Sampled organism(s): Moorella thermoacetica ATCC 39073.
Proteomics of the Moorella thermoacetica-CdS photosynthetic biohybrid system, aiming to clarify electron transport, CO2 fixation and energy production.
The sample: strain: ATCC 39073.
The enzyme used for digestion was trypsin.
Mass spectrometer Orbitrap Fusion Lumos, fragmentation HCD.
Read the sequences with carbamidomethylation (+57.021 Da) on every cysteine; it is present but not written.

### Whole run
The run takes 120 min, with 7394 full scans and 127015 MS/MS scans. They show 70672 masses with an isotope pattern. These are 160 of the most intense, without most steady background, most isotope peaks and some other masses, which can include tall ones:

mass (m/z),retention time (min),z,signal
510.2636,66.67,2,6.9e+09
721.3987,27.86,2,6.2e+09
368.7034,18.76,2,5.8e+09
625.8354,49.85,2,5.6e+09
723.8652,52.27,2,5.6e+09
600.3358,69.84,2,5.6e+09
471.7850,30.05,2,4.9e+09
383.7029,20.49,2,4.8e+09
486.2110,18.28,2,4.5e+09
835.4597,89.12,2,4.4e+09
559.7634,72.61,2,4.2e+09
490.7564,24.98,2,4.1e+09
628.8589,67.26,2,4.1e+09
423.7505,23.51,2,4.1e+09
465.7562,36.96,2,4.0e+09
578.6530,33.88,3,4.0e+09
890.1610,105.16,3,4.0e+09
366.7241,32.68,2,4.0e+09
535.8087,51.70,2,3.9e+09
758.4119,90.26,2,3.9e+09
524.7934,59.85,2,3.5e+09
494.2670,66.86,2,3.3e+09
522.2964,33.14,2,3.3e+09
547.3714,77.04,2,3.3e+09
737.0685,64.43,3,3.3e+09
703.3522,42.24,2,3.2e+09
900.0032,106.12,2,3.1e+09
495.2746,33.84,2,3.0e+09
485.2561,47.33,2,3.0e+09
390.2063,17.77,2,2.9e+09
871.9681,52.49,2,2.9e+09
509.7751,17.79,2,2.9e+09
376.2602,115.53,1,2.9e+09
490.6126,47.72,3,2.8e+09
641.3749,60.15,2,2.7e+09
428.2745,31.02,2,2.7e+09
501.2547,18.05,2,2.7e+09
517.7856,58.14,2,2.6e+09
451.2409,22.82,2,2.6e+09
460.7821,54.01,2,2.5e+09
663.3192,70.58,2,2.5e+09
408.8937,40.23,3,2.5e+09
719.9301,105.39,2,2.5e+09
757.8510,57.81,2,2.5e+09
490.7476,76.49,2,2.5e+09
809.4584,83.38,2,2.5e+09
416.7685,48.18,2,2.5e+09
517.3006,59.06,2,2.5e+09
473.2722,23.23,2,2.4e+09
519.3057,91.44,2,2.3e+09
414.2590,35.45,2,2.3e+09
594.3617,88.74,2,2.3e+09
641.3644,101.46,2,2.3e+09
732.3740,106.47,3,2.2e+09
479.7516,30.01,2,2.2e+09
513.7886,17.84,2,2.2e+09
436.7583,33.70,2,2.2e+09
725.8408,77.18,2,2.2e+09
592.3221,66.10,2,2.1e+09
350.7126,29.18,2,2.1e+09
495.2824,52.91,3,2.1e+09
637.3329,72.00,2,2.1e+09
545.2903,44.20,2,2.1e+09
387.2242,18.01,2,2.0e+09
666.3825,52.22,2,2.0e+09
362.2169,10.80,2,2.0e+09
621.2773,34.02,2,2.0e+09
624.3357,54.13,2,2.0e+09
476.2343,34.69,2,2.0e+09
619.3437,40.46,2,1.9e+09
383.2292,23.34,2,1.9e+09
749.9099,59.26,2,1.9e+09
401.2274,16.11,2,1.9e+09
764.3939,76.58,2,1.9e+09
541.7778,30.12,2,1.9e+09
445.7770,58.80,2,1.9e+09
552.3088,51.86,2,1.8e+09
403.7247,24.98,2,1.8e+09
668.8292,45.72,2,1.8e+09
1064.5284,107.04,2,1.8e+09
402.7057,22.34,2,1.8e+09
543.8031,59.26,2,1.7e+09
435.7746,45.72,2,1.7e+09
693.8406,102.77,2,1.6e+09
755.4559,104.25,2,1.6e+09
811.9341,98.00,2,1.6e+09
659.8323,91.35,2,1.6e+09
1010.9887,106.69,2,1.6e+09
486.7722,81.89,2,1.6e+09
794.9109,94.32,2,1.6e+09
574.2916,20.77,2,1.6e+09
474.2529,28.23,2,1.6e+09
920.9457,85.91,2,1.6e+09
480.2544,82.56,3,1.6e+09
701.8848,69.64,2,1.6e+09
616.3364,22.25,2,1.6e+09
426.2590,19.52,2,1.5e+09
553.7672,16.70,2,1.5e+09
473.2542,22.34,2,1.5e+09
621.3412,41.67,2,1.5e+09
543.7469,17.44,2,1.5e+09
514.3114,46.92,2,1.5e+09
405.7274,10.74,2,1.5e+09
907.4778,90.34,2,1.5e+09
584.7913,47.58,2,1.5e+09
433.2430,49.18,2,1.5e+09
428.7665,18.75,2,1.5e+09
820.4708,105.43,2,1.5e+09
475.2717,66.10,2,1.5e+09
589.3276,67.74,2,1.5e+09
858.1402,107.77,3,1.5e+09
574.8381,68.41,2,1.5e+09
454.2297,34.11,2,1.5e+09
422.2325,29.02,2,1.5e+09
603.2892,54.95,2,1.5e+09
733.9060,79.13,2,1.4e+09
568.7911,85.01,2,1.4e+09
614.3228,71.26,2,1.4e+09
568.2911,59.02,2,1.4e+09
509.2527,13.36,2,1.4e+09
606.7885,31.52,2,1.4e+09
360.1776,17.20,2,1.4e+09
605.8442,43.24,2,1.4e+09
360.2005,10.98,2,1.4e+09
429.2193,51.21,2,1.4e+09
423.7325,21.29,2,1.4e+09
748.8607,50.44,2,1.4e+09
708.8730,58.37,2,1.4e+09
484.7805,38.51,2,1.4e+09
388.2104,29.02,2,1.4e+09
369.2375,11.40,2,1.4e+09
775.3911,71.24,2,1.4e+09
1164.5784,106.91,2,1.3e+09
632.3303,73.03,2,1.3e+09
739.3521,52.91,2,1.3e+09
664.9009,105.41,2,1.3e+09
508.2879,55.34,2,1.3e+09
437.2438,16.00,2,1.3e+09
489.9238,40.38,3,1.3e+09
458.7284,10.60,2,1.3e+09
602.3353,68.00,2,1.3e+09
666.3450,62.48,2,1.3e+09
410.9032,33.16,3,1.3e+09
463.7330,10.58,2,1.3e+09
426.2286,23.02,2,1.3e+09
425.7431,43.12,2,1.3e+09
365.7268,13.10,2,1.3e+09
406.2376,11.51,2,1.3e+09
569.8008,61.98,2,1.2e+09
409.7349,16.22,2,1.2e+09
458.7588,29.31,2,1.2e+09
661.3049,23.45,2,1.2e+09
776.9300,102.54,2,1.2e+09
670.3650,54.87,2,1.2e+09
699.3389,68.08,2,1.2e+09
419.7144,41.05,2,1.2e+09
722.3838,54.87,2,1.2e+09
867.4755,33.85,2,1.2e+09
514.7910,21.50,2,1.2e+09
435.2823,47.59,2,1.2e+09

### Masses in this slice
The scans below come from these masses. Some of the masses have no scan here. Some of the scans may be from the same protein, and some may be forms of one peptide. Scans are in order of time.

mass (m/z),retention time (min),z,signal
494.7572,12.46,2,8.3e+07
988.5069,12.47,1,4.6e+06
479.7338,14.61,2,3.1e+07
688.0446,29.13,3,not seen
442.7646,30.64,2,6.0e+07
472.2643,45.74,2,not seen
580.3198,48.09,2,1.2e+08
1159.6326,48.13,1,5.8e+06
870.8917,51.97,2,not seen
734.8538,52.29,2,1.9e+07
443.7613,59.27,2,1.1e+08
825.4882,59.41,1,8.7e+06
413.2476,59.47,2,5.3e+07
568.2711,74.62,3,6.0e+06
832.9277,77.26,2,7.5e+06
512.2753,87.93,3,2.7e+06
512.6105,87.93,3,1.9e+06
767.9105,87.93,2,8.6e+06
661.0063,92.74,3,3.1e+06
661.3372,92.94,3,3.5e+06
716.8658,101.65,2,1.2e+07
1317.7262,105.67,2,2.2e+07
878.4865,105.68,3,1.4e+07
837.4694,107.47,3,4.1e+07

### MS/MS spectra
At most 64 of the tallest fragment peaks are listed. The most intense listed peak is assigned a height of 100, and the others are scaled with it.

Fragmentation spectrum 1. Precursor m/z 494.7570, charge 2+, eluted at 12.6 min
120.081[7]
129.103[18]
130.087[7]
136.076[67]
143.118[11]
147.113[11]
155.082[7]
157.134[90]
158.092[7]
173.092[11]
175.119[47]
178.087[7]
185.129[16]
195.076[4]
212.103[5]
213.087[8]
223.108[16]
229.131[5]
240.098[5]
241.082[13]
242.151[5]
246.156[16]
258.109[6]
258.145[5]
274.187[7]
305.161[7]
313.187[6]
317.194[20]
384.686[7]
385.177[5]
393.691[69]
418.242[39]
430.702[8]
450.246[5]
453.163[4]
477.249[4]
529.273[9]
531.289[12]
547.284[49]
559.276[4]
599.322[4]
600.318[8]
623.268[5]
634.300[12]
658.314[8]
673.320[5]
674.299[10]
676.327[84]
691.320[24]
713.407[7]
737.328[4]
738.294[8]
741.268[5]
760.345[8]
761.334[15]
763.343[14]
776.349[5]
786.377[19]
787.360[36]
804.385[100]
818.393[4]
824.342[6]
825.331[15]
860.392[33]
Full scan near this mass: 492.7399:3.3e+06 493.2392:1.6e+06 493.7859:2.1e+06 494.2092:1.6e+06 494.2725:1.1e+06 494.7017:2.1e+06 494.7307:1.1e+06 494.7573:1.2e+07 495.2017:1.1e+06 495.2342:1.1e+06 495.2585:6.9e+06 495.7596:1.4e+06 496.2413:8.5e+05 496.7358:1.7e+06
Proposed sequence: AIQEETAAR - 99%
From: Indolepyruvate oxidoreductase subunit IorA (Moth_2277, Q2RG75)
What each peak is:
| m/z | ion |
|---|---|
| 175.119 | y(1) |
| 246.156 | y(2) |
| 317.194 | y(3) |
| 418.242 | y(4) |
| 547.284 | y(5) |
| 676.327 | y(6) |
| 804.385 | y(7) |
| 185.129 | b(2) |
| 313.187 | b(3) |
| 158.092 | y(1)-17 |
| 229.131 | y(2)-17 |
| 529.273 | y(5)-18 |
| 658.314 | y(6)-18 |
| 786.377 | y(7)-18 |
| 787.360 | y(7)-17 |
| 393.691 | y(7)-18^2+ |
| 157.134 | a(2) |
| 155.082 | internal TA-18 |
| 173.092 | internal TA |
| 240.098 | internal QE-18 |
| 242.151 | internal IQ |
| 258.109 | internal QE |

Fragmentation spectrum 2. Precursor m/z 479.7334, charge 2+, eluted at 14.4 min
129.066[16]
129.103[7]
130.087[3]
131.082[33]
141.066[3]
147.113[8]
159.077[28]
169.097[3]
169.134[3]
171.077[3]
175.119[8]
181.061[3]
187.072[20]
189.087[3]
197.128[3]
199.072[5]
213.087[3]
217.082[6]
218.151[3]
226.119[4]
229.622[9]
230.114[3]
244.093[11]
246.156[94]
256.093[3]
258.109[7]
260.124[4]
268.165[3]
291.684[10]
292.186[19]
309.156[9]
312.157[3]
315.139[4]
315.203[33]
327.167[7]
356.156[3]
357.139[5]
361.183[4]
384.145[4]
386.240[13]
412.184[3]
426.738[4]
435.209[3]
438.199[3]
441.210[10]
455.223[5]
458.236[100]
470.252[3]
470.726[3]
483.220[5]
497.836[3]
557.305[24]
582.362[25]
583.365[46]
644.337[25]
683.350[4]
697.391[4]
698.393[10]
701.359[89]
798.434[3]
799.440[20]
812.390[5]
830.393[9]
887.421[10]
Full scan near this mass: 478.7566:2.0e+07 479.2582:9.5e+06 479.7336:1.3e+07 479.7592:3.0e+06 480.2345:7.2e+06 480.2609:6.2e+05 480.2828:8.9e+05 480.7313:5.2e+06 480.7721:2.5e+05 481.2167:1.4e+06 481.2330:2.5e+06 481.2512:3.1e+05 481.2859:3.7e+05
Proposed sequence: AGEGSVPDAR - 99%
From: Indolepyruvate oxidoreductase subunit IorA (Moth_2277, Q2RG75)
What each peak is:
| m/z | ion |
|---|---|
| 175.119 | y(1) |
| 246.156 | y(2) |
| 361.183 | y(3) |
| 458.236 | y(4) |
| 557.305 | y(5) |
| 644.337 | y(6) |
| 701.359 | y(7) |
| 887.421 | y(9) |
| 129.066 | b(2) |
| 258.109 | b(3) |
| 441.210 | y(4)-17 |
| 683.350 | y(7)-18 |
| 812.390 | y(8)-18 |
| 435.209 | y(9)-18^2+ |
| 483.220 | b(6)-18 |
| 230.114 | a(3) |
| 470.726 | precursor-18^2+ |
| 159.077 | internal GE-28 |
| 169.134 | internal VP-28 |
| 187.072 | internal GE |
| 197.128 | internal VP |
| 213.087 | internal PD |
| 244.093 | internal GEG |
| 312.157 | internal VPD |

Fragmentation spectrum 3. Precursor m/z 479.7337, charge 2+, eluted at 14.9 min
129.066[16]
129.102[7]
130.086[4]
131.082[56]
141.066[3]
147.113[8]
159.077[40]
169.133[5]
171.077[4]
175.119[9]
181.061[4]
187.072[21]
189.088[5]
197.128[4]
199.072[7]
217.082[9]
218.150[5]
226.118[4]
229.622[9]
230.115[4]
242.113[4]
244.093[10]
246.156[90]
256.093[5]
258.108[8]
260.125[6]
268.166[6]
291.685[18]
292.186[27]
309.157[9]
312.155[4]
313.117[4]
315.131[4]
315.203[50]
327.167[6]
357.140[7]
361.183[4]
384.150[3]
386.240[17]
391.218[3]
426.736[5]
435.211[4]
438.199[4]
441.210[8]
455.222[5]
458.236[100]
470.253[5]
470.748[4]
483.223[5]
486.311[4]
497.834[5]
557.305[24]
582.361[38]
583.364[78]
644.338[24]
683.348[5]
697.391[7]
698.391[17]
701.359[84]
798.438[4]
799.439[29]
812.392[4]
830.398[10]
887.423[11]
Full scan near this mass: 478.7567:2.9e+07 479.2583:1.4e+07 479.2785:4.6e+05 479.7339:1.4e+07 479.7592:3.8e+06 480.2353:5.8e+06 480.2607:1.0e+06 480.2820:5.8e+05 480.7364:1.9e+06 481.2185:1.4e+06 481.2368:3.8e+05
Same precursor as scan 2 and at about the same time. Shared peaks include scan 2's y(1), y(2), y(3), y(4), y(5), y(6), y(7) and y(9).
Proposed sequence: AGEGSVPDAR - 99%
From: Indolepyruvate oxidoreductase subunit IorA (Moth_2277, Q2RG75)
What each peak is:
| m/z | ion |
|---|---|
| 175.119 | y(1) |
| 246.156 | y(2) |
| 361.183 | y(3) |
| 458.236 | y(4) |
| 557.305 | y(5) |
| 644.338 | y(6) |
| 701.359 | y(7) |
| 830.398 | y(8) |
| 887.423 | y(9) |
| 129.066 | b(2) |
| 258.108 | b(3) |
| 315.131 | b(4) |
| 441.210 | y(4)-17 |
| 683.348 | y(7)-18 |
| 812.392 | y(8)-18 |
| 435.211 | y(9)-18^2+ |
| 384.150 | b(5)-18 |
| 483.223 | b(6)-18 |
| 230.115 | a(3) |
| 159.077 | internal GE-28 |
| 169.133 | internal VP-28 |
| 187.072 | internal GE |
| 197.128 | internal VP |
| 244.093 | internal GEG |
| 312.155 | internal VPD |

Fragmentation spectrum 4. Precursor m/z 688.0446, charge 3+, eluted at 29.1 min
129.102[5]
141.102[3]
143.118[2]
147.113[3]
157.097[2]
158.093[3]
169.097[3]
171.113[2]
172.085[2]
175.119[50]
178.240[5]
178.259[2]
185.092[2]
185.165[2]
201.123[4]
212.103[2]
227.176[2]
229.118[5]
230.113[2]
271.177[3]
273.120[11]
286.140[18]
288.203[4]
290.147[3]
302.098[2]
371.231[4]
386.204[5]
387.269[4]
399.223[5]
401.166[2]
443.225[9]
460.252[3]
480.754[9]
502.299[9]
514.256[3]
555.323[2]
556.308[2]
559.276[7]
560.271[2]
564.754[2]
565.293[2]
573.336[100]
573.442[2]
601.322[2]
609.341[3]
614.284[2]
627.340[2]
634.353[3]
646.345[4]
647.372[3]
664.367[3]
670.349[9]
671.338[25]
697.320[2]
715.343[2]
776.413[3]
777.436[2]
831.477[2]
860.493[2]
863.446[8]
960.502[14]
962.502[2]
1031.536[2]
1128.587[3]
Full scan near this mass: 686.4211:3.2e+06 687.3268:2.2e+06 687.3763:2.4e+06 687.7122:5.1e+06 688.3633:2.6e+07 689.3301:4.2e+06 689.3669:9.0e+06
Proposed sequence: unidentified

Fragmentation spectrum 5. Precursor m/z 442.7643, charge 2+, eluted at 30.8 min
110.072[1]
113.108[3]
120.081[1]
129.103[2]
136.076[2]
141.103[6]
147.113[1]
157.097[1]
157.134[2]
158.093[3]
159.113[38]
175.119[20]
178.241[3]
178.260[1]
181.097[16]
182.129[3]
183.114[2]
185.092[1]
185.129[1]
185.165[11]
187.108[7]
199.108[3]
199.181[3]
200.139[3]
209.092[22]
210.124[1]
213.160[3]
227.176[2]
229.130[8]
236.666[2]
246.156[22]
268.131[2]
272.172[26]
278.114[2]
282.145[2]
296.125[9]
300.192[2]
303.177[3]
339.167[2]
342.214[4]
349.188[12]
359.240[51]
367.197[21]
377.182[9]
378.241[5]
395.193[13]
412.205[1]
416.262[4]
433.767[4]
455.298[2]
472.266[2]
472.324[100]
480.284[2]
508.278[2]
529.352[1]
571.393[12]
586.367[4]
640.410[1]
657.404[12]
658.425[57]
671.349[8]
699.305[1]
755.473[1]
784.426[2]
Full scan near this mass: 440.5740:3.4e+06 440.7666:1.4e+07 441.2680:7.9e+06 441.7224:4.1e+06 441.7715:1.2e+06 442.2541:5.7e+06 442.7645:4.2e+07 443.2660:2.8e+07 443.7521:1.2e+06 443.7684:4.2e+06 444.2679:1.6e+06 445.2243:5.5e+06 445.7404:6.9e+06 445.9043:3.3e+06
Proposed sequence: EPSVIIAR - 99%
From: Indolepyruvate oxidoreductase subunit IorA (Moth_2277, Q2RG75)
What each peak is:
| m/z | ion |
|---|---|
| 175.119 | y(1) |
| 246.156 | y(2) |
| 359.240 | y(3) |
| 472.324 | y(4) |
| 236.666 | y(4)^2+ |
| 571.393 | y(5) |
| 658.425 | y(6) |
| 755.473 | y(7) |
| 378.241 | y(7)^2+ |
| 158.093 | y(1)-17 |
| 229.130 | y(2)-17 |
| 342.214 | y(3)-17 |
| 455.298 | y(4)-17 |
| 640.410 | y(6)-18 |
| 209.092 | b(2)-18 |
| 296.125 | b(3)-18 |
| 395.193 | b(4)-18 |
| 508.278 | b(5)-18 |
| 199.108 | a(2) |
| 157.097 | internal PS-28 |
| 157.134 | internal IA-28 |
| 159.113 | internal SV-28 |
| 185.092 | internal PS |
| 185.129 | internal IA |
| 185.165 | internal VI-28 |
| 187.108 | internal SV |
| 199.181 | internal II-28 |
| 213.160 | internal VI |
| 227.176 | internal II |
| 300.192 | internal SVI |

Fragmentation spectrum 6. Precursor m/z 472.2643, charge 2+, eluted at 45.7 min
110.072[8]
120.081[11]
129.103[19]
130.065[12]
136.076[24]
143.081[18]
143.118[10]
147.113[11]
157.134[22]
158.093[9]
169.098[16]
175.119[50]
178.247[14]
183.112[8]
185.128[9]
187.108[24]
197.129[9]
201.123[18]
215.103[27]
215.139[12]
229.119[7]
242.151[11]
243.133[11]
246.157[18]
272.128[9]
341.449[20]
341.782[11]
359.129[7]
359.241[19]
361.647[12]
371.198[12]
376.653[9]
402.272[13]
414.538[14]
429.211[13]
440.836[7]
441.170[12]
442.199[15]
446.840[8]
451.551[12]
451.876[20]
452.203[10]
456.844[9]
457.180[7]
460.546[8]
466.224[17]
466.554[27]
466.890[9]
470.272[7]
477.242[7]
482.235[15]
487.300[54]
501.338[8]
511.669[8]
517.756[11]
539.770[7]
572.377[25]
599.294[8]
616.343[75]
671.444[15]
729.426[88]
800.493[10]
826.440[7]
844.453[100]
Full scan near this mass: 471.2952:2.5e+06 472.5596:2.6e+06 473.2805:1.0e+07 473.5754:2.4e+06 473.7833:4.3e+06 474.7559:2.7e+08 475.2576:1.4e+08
Proposed sequence: VDLEQIAR - 99%
From: Indolepyruvate oxidoreductase subunit IorA (Moth_2277, Q2RG75)
What each peak is:
| m/z | ion |
|---|---|
| 175.119 | y(1) |
| 246.157 | y(2) |
| 359.241 | y(3) |
| 487.300 | y(4) |
| 616.343 | y(5) |
| 729.426 | y(6) |
| 844.453 | y(7) |
| 215.103 | b(2) |
| 158.093 | y(1)-17 |
| 470.272 | y(4)-17 |
| 826.440 | y(7)-18 |
| 187.108 | a(2) |
| 157.134 | internal IA-28 |
| 185.128 | internal IA |
| 201.123 | internal DL-28 |
| 215.139 | internal LE-28 |
| 229.119 | internal DL |
| 242.151 | internal QI |
| 243.133 | internal LE |
Looks chimeric with: AAEVAVALAK [z=2] - b(2) 143.081, y(1) 147.113, y(4) 402.272, y(5) 501.338, y(6) 572.377, y(7) 671.444, y(8) 800.493

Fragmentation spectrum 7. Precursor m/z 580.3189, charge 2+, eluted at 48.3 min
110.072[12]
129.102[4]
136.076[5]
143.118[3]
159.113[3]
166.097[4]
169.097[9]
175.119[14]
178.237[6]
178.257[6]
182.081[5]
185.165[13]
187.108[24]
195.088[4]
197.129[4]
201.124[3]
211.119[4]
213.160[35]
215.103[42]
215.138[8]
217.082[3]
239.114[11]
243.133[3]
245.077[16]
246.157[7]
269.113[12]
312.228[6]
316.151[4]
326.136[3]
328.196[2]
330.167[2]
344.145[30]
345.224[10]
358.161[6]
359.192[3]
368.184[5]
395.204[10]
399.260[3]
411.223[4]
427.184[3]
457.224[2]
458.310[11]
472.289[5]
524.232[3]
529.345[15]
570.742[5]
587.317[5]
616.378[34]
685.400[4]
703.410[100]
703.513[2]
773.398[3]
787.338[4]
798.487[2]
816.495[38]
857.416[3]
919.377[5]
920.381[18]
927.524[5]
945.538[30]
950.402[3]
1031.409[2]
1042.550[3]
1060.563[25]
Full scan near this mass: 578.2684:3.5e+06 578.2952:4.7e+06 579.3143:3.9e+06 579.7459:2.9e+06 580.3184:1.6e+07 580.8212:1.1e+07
Proposed sequence: VDELSSAIVAR - 99%
From: Indolepyruvate oxidoreductase subunit IorA (Moth_2277, Q2RG75)
What each peak is:
| m/z | ion |
|---|---|
| 175.119 | y(1) |
| 246.157 | y(2) |
| 345.224 | y(3) |
| 458.310 | y(4) |
| 529.345 | y(5) |
| 616.378 | y(6) |
| 703.410 | y(7) |
| 816.495 | y(8) |
| 945.538 | y(9) |
| 1060.563 | y(10) |
| 215.103 | b(2) |
| 344.145 | b(3) |
| 328.196 | y(3)-17 |
| 685.400 | y(7)-18 |
| 798.487 | y(8)-18 |
| 927.524 | y(9)-18 |
| 1042.550 | y(10)-18 |
| 326.136 | b(3)-18 |
| 187.108 | a(2) |
| 316.151 | a(3) |
| 185.165 | internal IV-28 |
| 201.124 | internal LS |
| 213.160 | internal IV |
| 215.138 | internal EL-28 |
| 217.082 | internal DE-28 |
| 243.133 | internal EL |
| 245.077 | internal DE |
| 330.167 | internal ELS |
| 358.161 | internal DEL |
| 359.192 | internal LSSA |

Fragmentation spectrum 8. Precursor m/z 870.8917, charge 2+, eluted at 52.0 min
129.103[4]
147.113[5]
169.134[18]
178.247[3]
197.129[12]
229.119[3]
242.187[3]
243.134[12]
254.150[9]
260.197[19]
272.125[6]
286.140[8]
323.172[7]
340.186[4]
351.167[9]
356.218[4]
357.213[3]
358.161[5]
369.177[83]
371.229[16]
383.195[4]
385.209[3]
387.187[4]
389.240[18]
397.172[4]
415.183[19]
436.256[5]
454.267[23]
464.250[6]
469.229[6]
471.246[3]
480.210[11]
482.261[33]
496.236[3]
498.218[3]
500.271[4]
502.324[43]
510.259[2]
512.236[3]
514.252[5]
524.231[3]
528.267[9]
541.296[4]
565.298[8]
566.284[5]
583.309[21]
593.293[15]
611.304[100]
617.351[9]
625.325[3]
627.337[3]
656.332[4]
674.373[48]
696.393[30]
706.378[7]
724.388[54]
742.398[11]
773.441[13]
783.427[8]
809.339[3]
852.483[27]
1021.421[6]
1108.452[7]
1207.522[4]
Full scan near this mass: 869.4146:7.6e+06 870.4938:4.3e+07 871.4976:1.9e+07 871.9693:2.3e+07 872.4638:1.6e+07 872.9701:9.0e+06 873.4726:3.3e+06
Proposed sequence: EAVYAVSPDNCLSCR - 70%; else something unlisted - 30%
From: Indolepyruvate oxidoreductase subunit IorA (Moth_2277, Q2RG75), if the peptide is right
What each peak is:
| m/z | ion |
|---|---|
| 809.339 | y(6) |
| 1021.421 | y(8) |
| 1108.452 | y(9) |
| 1207.522 | y(10) |

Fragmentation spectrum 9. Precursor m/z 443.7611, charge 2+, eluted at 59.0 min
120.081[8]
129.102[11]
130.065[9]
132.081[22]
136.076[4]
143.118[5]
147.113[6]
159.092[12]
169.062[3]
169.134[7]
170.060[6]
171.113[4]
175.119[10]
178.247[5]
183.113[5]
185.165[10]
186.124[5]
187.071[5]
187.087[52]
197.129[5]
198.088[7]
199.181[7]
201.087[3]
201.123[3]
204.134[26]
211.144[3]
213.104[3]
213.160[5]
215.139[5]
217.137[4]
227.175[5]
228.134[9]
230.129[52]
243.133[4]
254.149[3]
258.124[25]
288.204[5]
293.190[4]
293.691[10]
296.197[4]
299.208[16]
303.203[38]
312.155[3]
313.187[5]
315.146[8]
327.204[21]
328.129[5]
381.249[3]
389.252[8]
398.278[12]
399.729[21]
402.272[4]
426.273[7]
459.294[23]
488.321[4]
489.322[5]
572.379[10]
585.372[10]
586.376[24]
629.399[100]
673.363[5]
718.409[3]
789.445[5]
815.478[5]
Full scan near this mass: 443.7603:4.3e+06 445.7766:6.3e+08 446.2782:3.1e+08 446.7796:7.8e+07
Proposed sequence: AWGLGVVGK - 99%
From: Indolepyruvate oxidoreductase subunit IorA (Moth_2277, Q2RG75)
What each peak is:
| m/z | ion |
|---|---|
| 147.113 | y(1) |
| 204.134 | y(2) |
| 303.203 | y(3) |
| 402.272 | y(4) |
| 459.294 | y(5) |
| 572.379 | y(6) |
| 629.399 | y(7) |
| 815.478 | y(8) |
| 258.124 | b(2) |
| 315.146 | b(3) |
| 129.102 | y(1)-18 |
| 186.124 | y(2)-18 |
| 399.729 | y(8)-17^2+ |
| 230.129 | a(2) |
| 143.118 | internal GL-28 |
| 171.113 | internal GL |
| 228.134 | internal GLG |
| 313.187 | internal GVVG |
| 327.204 | internal GLGV |
| 159.092 | imm. W |

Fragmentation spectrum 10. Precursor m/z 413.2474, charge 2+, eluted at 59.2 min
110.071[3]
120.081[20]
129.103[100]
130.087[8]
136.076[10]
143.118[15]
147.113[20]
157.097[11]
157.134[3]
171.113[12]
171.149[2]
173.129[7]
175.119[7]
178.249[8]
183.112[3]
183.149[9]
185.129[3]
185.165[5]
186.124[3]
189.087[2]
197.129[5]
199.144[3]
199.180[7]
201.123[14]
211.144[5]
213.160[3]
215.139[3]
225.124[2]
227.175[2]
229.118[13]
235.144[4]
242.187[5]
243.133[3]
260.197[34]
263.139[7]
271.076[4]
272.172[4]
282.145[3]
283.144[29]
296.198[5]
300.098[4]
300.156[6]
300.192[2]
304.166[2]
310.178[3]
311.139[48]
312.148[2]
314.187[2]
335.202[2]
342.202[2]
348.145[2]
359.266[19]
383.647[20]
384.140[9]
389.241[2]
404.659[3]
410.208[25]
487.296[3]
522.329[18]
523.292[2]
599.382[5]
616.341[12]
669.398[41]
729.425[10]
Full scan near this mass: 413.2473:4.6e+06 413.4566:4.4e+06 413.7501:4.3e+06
Proposed sequence: GVFYVLK - 99%
From: Indolepyruvate oxidoreductase subunit IorA (Moth_2277, Q2RG75)
What each peak is:
| m/z | ion |
|---|---|
| 147.113 | y(1) |
| 260.197 | y(2) |
| 359.266 | y(3) |
| 522.329 | y(4) |
| 669.398 | y(5) |
| 335.202 | y(5)^2+ |
| 157.097 | b(2) |
| 304.166 | b(3) |
| 130.087 | y(1)-17 |
| 242.187 | y(2)-18 |
| 129.103 | a(2) |
| 185.165 | internal VL-28 |
| 213.160 | internal VL |
| 235.144 | internal YV-28 |
| 263.139 | internal YV |
| 283.144 | internal FY-28 |
| 311.139 | internal FY |
| 410.208 | internal VFY |
| 523.292 | internal FYVL |
| 120.081 | imm. F |
| 136.076 | imm. Y |

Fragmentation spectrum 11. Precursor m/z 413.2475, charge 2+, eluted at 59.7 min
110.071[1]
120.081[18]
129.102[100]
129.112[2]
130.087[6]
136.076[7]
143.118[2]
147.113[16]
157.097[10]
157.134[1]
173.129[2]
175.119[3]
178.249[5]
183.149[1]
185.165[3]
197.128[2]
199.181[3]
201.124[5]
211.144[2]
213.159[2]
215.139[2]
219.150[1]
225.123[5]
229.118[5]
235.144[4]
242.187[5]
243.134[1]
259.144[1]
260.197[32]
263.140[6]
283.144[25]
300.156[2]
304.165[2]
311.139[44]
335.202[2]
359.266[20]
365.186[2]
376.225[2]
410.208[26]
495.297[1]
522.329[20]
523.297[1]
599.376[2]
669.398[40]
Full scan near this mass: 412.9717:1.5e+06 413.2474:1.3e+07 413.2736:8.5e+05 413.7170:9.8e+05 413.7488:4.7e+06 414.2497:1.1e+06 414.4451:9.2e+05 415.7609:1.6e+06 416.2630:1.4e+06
Same precursor as scan 10. Shared peaks include scan 10's b(2), b(3), y(1), y(2), y(3), y(4), y(5) and y(5)^2+.
Proposed sequence: GVFYVLK - 98%
From: Indolepyruvate oxidoreductase subunit IorA (Moth_2277, Q2RG75)
What each peak is:
| m/z | ion |
|---|---|
| 147.113 | y(1) |
| 260.197 | y(2) |
| 359.266 | y(3) |
| 522.329 | y(4) |
| 669.398 | y(5) |
| 335.202 | y(5)^2+ |
| 157.097 | b(2) |
| 304.165 | b(3) |
| 130.087 | y(1)-17 |
| 242.187 | y(2)-18 |
| 376.225 | y(6)-17^2+ |
| 129.102 | a(2) |
| 185.165 | internal VL-28 |
| 213.159 | internal VL |
| 235.144 | internal YV-28 |
| 263.140 | internal YV |
| 283.144 | internal FY-28 |
| 311.139 | internal FY |
| 410.208 | internal VFY |
| 120.081 | imm. F |
| 136.076 | imm. Y |

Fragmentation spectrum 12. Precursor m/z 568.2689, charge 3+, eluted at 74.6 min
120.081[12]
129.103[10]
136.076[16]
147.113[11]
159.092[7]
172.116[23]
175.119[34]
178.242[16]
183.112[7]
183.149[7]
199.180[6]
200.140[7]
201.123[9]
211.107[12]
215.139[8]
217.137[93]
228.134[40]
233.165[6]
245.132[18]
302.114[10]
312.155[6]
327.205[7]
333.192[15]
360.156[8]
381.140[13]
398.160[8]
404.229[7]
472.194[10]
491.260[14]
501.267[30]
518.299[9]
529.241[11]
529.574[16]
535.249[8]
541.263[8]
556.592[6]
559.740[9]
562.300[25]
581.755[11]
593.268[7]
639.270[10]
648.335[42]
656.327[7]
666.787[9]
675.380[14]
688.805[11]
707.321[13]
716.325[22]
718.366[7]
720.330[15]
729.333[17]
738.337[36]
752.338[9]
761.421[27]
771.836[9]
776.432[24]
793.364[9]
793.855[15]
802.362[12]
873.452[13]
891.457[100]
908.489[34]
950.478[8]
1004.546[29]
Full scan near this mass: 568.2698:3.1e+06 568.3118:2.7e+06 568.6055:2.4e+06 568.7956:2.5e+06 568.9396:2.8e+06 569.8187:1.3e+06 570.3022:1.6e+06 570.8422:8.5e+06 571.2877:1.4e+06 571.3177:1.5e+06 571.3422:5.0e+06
Proposed sequence: VQVVDSYNLETLER plus a calcium ion in place of two protons (+37.947 Da), site not determined - 40%; else something unlisted - 60%
From: Indolepyruvate oxidoreductase subunit IorA (Moth_2277, Q2RG75), if the peptide is right
What each peak is:
| m/z | ion |
|---|---|
| 175.119 | y(1) |
| 518.299 | y(4) |
| 639.270 | y(10)^2+ |
| 688.805 | y(11)^2+ |
| 738.337 | y(12)^2+ |
| 802.362 | y(13)^2+ |
| 535.249 | y(13)^3+ |
| 228.134 | b(2) |
| 327.205 | b(3) |
| 501.267 | y(4)-17 |
| 729.333 | y(12)-18^2+ |
| 793.364 | y(13)-18^2+ |
| 793.855 | y(13)-17^2+ |
| 211.107 | b(2)-17 |
| 200.140 | a(2) |
| 136.076 | imm. Y |

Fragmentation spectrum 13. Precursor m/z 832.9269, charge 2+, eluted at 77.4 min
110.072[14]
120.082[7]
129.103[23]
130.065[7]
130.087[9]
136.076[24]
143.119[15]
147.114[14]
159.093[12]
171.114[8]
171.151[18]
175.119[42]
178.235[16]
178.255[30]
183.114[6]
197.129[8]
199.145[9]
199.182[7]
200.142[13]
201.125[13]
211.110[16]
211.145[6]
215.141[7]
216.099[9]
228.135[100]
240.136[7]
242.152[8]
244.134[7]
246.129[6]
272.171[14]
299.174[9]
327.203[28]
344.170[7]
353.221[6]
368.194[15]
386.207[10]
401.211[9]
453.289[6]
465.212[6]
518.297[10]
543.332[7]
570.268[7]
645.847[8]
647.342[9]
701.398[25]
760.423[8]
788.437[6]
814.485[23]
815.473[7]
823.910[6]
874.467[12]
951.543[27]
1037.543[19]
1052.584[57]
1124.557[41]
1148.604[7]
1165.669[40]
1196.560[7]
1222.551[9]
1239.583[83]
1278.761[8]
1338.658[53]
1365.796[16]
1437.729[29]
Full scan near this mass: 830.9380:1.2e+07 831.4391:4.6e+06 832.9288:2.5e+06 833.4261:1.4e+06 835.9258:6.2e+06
Proposed sequence: VQVVDSYNLETLER - 99%
From: Indolepyruvate oxidoreductase subunit IorA (Moth_2277, Q2RG75)
What each peak is:
| m/z | ion |
|---|---|
| 175.119 | y(1) |
| 518.297 | y(4) |
| 647.342 | y(5) |
| 760.423 | y(6) |
| 874.467 | y(7) |
| 1124.557 | y(9) |
| 1239.583 | y(10) |
| 1338.658 | y(11) |
| 1437.729 | y(12) |
| 228.135 | b(2) |
| 327.203 | b(3) |
| 1222.551 | y(10)-17 |
| 211.110 | b(2)-17 |
| 200.142 | a(2) |
| 171.151 | internal VV-28 |
| 197.129 | internal TL-18 |
| 199.145 | internal VV |
| 215.141 | internal TL |
| 136.076 | imm. Y |

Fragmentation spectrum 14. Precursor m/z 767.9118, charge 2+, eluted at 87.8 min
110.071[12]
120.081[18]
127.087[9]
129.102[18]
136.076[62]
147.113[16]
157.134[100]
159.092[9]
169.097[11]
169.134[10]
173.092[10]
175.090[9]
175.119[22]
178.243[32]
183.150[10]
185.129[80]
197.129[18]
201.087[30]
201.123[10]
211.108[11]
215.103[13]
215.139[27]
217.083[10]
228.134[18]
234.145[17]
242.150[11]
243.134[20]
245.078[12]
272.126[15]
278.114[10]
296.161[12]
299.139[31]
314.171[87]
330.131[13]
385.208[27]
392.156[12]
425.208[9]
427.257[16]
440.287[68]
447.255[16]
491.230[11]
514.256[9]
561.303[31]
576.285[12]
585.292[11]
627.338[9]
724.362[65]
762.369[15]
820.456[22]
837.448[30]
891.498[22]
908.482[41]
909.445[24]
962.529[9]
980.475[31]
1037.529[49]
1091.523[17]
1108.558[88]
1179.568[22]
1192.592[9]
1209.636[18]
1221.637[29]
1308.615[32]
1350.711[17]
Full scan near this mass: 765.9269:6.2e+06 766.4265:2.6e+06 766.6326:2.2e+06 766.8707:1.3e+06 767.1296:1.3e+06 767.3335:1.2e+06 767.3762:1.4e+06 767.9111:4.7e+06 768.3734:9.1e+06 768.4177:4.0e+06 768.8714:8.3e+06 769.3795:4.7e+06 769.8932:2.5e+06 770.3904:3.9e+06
Proposed sequence: AIEIAEAIYNNVSK - 99%
From: HEPN (Moth_1576, Q2RI56)
What each peak is:
| m/z | ion |
|---|---|
| 147.113 | y(1) |
| 234.145 | y(2) |
| 447.255 | y(4) |
| 561.303 | y(5) |
| 724.362 | y(6) |
| 837.448 | y(7) |
| 908.482 | y(8) |
| 1037.529 | y(9) |
| 1108.558 | y(10) |
| 1221.637 | y(11) |
| 1350.711 | y(12) |
| 185.129 | b(2) |
| 314.171 | b(3) |
| 427.257 | b(4) |
| 627.338 | b(6) |
| 129.102 | y(1)-18 |
| 1091.523 | y(10)-17 |
| 296.161 | b(3)-18 |
| 157.134 | a(2) |
| 173.092 | internal AE-28 |
| 201.087 | internal AE |
| 215.139 | internal IE-28 |
| 243.134 | internal IE |
| 272.126 | internal AEA |
| 278.114 | internal YN |
| 385.208 | internal IAEA |
| 392.156 | internal YNN |
| 136.076 | imm. Y |
Looks chimeric with: VQEAQAFWQSWR [z=2] - y(1) 175.119, b(2) 228.134, y(5) 762.369, y(7) 980.475, y(9) 1179.568, y(10) 1308.615

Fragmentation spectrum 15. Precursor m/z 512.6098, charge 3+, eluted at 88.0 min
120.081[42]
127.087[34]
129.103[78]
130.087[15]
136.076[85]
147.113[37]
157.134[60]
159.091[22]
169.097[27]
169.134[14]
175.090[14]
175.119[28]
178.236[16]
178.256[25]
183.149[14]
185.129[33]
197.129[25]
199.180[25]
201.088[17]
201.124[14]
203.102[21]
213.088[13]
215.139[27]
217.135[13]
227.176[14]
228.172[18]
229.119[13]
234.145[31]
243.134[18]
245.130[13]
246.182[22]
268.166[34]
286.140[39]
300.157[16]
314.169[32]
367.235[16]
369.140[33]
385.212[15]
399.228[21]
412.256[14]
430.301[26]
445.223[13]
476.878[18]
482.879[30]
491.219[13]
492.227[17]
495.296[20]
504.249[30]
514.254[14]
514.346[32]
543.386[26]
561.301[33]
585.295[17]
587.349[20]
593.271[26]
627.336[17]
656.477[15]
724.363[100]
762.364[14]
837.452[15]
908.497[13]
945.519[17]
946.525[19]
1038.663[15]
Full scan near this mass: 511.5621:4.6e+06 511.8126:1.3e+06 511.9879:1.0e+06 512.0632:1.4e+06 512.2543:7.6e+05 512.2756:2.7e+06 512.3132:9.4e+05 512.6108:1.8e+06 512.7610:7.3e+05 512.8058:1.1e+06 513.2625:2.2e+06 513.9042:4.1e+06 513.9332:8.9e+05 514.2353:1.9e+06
Proposed sequence: AIEIAEAIYNNVSK picked at isotope +1 - 99%
From: HEPN (Moth_1576, Q2RI56)
What each peak is:
| m/z | ion |
|---|---|
| 147.113 | y(1) |
| 234.145 | y(2) |
| 561.301 | y(5) |
| 724.363 | y(6) |
| 837.452 | y(7) |
| 185.129 | b(2) |
| 314.169 | b(3) |
| 627.336 | b(6) |
| 129.103 | y(1)-18 |
| 130.087 | y(1)-17 |
| 157.134 | a(2) |
| 385.212 | internal IAEA |
| 136.076 | imm. Y |

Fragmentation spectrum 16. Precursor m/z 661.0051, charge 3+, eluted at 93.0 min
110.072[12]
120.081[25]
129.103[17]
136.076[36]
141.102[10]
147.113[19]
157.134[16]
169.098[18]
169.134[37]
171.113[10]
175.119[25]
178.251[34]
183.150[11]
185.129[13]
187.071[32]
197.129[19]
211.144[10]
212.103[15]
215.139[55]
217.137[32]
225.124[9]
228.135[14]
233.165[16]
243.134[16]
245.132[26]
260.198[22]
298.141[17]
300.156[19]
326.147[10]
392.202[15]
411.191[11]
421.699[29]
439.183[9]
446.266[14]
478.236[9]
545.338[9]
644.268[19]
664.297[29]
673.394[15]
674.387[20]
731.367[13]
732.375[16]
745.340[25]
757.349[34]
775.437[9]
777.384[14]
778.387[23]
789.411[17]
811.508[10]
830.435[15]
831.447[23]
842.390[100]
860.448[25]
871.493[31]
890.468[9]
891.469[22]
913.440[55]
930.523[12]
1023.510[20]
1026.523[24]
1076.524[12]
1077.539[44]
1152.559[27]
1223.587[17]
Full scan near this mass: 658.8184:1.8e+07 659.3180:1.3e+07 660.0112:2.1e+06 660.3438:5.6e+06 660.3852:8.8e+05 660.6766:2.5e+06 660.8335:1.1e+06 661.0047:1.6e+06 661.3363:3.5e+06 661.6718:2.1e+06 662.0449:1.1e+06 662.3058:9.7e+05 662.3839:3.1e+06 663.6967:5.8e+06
Proposed sequence: HDLDYLVGLLPPEDQEK - 99%
From: HEPN (Moth_1576, Q2RI56)
What each peak is:
| m/z | ion |
|---|---|
| 147.113 | y(1) |
| 745.340 | y(6) |
| 842.390 | y(7) |
| 421.699 | y(7)^2+ |
| 478.236 | y(8)^2+ |
| 644.268 | b(5) |
| 757.349 | b(6) |
| 913.440 | b(8) |
| 1026.523 | b(9) |
| 129.103 | y(1)-18 |
| 439.183 | internal PPED |
| 110.072 | imm. H |
| 136.076 | imm. Y |
Looks chimeric with: EIGELIADAMEK [z=2] - b(2) 243.134, b(3) 300.156, y(6) 664.297, y(7) 777.384, y(8) 890.468, y(10) 1076.524

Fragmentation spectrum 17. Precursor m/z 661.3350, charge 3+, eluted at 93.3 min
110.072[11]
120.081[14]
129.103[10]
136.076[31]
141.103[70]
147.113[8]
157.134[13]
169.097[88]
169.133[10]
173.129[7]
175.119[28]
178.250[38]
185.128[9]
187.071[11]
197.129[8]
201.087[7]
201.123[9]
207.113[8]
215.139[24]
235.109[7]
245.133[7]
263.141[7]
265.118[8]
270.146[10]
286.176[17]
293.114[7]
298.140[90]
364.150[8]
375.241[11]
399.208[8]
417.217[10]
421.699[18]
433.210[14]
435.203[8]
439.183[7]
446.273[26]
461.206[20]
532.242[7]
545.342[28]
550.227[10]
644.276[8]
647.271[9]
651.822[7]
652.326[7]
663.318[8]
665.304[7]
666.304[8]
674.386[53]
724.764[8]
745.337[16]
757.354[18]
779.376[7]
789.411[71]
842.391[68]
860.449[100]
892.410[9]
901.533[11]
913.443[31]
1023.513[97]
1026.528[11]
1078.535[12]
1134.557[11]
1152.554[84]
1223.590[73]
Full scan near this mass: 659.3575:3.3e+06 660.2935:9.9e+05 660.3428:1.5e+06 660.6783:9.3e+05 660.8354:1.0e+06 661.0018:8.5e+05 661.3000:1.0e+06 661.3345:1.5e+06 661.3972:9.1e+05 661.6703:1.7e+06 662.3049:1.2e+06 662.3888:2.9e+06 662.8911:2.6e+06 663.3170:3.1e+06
Proposed sequence: HDLDYLVGLLPPEDQEK picked at isotope +1 - 90%
From: HEPN (Moth_1576, Q2RI56)
What each peak is:
| m/z | ion |
|---|---|
| 147.113 | y(1) |
| 745.337 | y(6) |
| 842.391 | y(7) |
| 421.699 | y(7)^2+ |
| 757.354 | b(6) |
| 913.443 | b(8) |
| 1026.528 | b(9) |
| 129.103 | y(1)-18 |
| 110.072 | imm. H |
| 136.076 | imm. Y |

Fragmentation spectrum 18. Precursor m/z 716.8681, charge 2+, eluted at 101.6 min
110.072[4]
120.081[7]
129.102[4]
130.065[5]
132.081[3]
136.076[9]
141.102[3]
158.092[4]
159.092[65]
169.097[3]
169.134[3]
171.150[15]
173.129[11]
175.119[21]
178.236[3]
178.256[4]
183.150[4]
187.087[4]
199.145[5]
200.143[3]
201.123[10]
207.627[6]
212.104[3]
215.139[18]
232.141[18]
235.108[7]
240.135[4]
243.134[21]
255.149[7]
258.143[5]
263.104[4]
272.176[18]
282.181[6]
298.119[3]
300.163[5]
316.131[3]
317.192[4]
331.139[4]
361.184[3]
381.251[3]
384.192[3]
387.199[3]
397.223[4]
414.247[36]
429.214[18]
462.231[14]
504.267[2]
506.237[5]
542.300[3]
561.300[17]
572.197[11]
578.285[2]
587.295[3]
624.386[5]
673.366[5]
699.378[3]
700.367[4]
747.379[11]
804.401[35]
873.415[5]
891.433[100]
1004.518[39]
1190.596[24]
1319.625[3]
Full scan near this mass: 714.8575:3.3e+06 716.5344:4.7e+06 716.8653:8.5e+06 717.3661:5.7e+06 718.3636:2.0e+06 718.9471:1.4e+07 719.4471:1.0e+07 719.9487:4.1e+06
Proposed sequence: LEWLSGWVTEGR - 99%
From: HEPN (Moth_1576, Q2RI56)
What each peak is:
| m/z | ion |
|---|---|
| 175.119 | y(1) |
| 232.141 | y(2) |
| 361.184 | y(3) |
| 462.231 | y(4) |
| 561.300 | y(5) |
| 747.379 | y(6) |
| 804.401 | y(7) |
| 891.433 | y(8) |
| 1004.518 | y(9) |
| 1190.596 | y(10) |
| 243.134 | b(2) |
| 429.214 | b(3) |
| 542.300 | b(4) |
| 158.092 | y(1)-17 |
| 873.415 | y(8)-18 |
| 215.139 | a(2) |
| 173.129 | internal LS-28 |
| 201.123 | internal LS |
| 240.135 | internal LSG-18 |
| 258.143 | internal LSG |
| 298.119 | internal EW-18 |
| 316.131 | internal EW |
| 331.139 | internal SGW |
| 159.092 | imm. W |

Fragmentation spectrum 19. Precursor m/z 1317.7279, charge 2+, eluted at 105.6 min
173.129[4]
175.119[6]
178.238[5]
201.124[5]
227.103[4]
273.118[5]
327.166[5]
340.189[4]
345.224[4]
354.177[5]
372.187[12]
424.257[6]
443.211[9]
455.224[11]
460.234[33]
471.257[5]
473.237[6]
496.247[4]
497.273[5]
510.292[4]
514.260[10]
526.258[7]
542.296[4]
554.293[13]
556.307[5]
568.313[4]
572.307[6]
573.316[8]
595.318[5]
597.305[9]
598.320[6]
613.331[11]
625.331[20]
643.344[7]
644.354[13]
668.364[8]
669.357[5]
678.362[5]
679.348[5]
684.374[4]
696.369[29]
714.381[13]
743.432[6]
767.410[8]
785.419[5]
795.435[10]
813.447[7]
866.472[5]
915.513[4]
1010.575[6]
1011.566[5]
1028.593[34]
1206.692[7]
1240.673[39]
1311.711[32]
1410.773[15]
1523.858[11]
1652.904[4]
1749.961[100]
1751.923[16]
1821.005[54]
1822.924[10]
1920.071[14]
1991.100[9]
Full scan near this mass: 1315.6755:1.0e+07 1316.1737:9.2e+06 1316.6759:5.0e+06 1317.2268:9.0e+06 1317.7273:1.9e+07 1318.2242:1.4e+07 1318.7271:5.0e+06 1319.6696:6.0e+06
Proposed sequence: TVGSQVAAVAPELVAPDLTAVALPGMR picked at isotope +1 - 99%
From: Indolepyruvate oxidoreductase subunit IorA (Moth_2277, Q2RG75)
What each peak is:
| m/z | ion |
|---|---|
| 175.119 | y(1) |
| 460.234 | y(4) |
| 573.316 | y(5) |
| 644.354 | y(6) |
| 743.432 | y(7) |
| 915.513 | y(9) |
| 1028.593 | y(10) |
| 1240.673 | y(12) |
| 1311.711 | y(13) |
| 1410.773 | y(14) |
| 1523.858 | y(15) |
| 1652.904 | y(16) |
| 1749.961 | y(17) |
| 1821.005 | y(18) |
| 1920.071 | y(19) |
| 1991.100 | y(20) |
| 201.124 | b(2) |
| 473.237 | b(5) |
| 572.307 | b(6) |
| 643.344 | b(7) |
| 714.381 | b(8) |
| 813.447 | b(9) |
| 443.211 | y(4)-17 |
| 1010.575 | y(10)-18 |
| 1011.566 | y(10)-17 |
| 327.166 | b(4)-18 |
| 455.224 | b(5)-18 |
| 554.293 | b(6)-18 |
| 625.331 | b(7)-18 |
| 696.369 | b(8)-18 |
| 795.435 | b(9)-18 |
| 866.472 | b(10)-18 |
| 173.129 | a(2) |
| 227.103 | internal PE |
| 273.118 | internal GSQ |
| 340.189 | internal PEL |
| 372.187 | internal VGSQ |
| 510.292 | internal PELVA |

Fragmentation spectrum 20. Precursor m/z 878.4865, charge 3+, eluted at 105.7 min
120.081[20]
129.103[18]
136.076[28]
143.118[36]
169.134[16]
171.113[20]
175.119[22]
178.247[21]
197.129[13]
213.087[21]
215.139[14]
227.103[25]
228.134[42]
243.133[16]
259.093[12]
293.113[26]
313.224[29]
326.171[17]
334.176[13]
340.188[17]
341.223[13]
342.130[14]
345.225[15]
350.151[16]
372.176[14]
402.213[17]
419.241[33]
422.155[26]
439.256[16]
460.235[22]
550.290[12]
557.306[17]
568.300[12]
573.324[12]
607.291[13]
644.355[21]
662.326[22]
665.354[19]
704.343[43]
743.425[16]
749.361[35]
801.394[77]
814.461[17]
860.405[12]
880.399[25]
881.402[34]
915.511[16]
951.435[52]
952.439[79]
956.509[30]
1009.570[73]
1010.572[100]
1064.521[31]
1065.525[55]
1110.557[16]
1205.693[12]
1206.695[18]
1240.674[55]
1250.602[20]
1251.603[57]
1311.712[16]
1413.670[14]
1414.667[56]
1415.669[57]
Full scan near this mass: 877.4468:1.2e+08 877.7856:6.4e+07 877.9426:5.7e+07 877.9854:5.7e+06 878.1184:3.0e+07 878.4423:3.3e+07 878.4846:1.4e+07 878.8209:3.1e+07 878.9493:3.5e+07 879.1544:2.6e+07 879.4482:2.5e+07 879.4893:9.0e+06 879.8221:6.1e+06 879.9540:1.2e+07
Proposed sequence: TVGSQVAAVAPELVAPDLTAVALPGMR - 90%
From: Indolepyruvate oxidoreductase subunit IorA (Moth_2277, Q2RG75)
What each peak is:
| m/z | ion |
|---|---|
| 175.119 | y(1) |
| 460.235 | y(4) |
| 573.324 | y(5) |
| 644.355 | y(6) |
| 743.425 | y(7) |
| 814.461 | y(8) |
| 915.511 | y(9) |
| 1240.674 | y(12) |
| 1311.712 | y(13) |
Looks chimeric with: AVGIYWLAMSGGEPFR [z=2] - b(2) 171.113, b(3) 228.134, y(3) 419.241, y(6) 662.326, y(7) 749.361, y(8) 880.399, y(9) 951.435, y(10) 1064.521, y(11) 1250.602, y(12) 1413.670

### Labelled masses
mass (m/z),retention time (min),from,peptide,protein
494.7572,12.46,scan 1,AIQEETAAR,Indolepyruvate oxidoreductase subunit IorA (Q2RG75)
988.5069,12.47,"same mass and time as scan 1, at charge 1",AIQEETAAR,Indolepyruvate oxidoreductase subunit IorA (Q2RG75)
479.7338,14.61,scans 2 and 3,AGEGSVPDAR,Indolepyruvate oxidoreductase subunit IorA (Q2RG75)
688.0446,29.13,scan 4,unassigned,-
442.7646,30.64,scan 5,EPSVIIAR,Indolepyruvate oxidoreductase subunit IorA (Q2RG75)
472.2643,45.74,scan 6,VDLEQIAR,Indolepyruvate oxidoreductase subunit IorA (Q2RG75)
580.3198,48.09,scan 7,VDELSSAIVAR,Indolepyruvate oxidoreductase subunit IorA (Q2RG75)
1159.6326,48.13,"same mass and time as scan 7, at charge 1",VDELSSAIVAR,Indolepyruvate oxidoreductase subunit IorA (Q2RG75)
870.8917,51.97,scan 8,EAVYAVSPDNCLSCR (uncertain),"Indolepyruvate oxidoreductase subunit IorA (Q2RG75), if the peptide is right"
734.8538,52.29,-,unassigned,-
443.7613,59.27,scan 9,AWGLGVVGK,Indolepyruvate oxidoreductase subunit IorA (Q2RG75)
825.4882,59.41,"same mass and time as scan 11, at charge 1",GVFYVLK,Indolepyruvate oxidoreductase subunit IorA (Q2RG75)
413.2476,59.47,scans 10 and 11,GVFYVLK,Indolepyruvate oxidoreductase subunit IorA (Q2RG75)
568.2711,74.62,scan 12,"VQVVDSYNLETLER plus a calcium ion in place of two protons (+37.947 Da), site not determined (only a guess)","Indolepyruvate oxidoreductase subunit IorA (Q2RG75), if the peptide is right"
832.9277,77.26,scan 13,VQVVDSYNLETLER,Indolepyruvate oxidoreductase subunit IorA (Q2RG75)
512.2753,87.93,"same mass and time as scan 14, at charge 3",AIEIAEAIYNNVSK,HEPN (Q2RI56)
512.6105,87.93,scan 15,AIEIAEAIYNNVSK picked at isotope +1,HEPN (Q2RI56)
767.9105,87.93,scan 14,AIEIAEAIYNNVSK,HEPN (Q2RI56)
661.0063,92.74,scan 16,HDLDYLVGLLPPEDQEK,HEPN (Q2RI56)
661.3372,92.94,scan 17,HDLDYLVGLLPPEDQEK picked at isotope +1,HEPN (Q2RI56)
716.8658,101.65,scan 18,LEWLSGWVTEGR,HEPN (Q2RI56)
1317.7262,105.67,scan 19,TVGSQVAAVAPELVAPDLTAVALPGMR picked at isotope +1,Indolepyruvate oxidoreductase subunit IorA (Q2RG75)
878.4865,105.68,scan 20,TVGSQVAAVAPELVAPDLTAVALPGMR,Indolepyruvate oxidoreductase subunit IorA (Q2RG75)
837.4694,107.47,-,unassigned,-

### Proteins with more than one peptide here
- Scans 1, 2, 3, 5, 6, 7, 9, 10, 11, 13, 19 and 20: 9 peptides of Indolepyruvate oxidoreductase subunit IorA (Moth_2277, Q2RG75). These scans cover residues 305-313, 319-356, 363-372, 397-403, 515-522 and 529-559 of its 631 residues. Scans 8 and 12 may belong here too.
- Scans 14, 15, 16, 17 and 18: 3 peptides of HEPN (Moth_1576, Q2RI56). These scans cover residues 65-81, 87-98 and 114-127 of its 132 residues.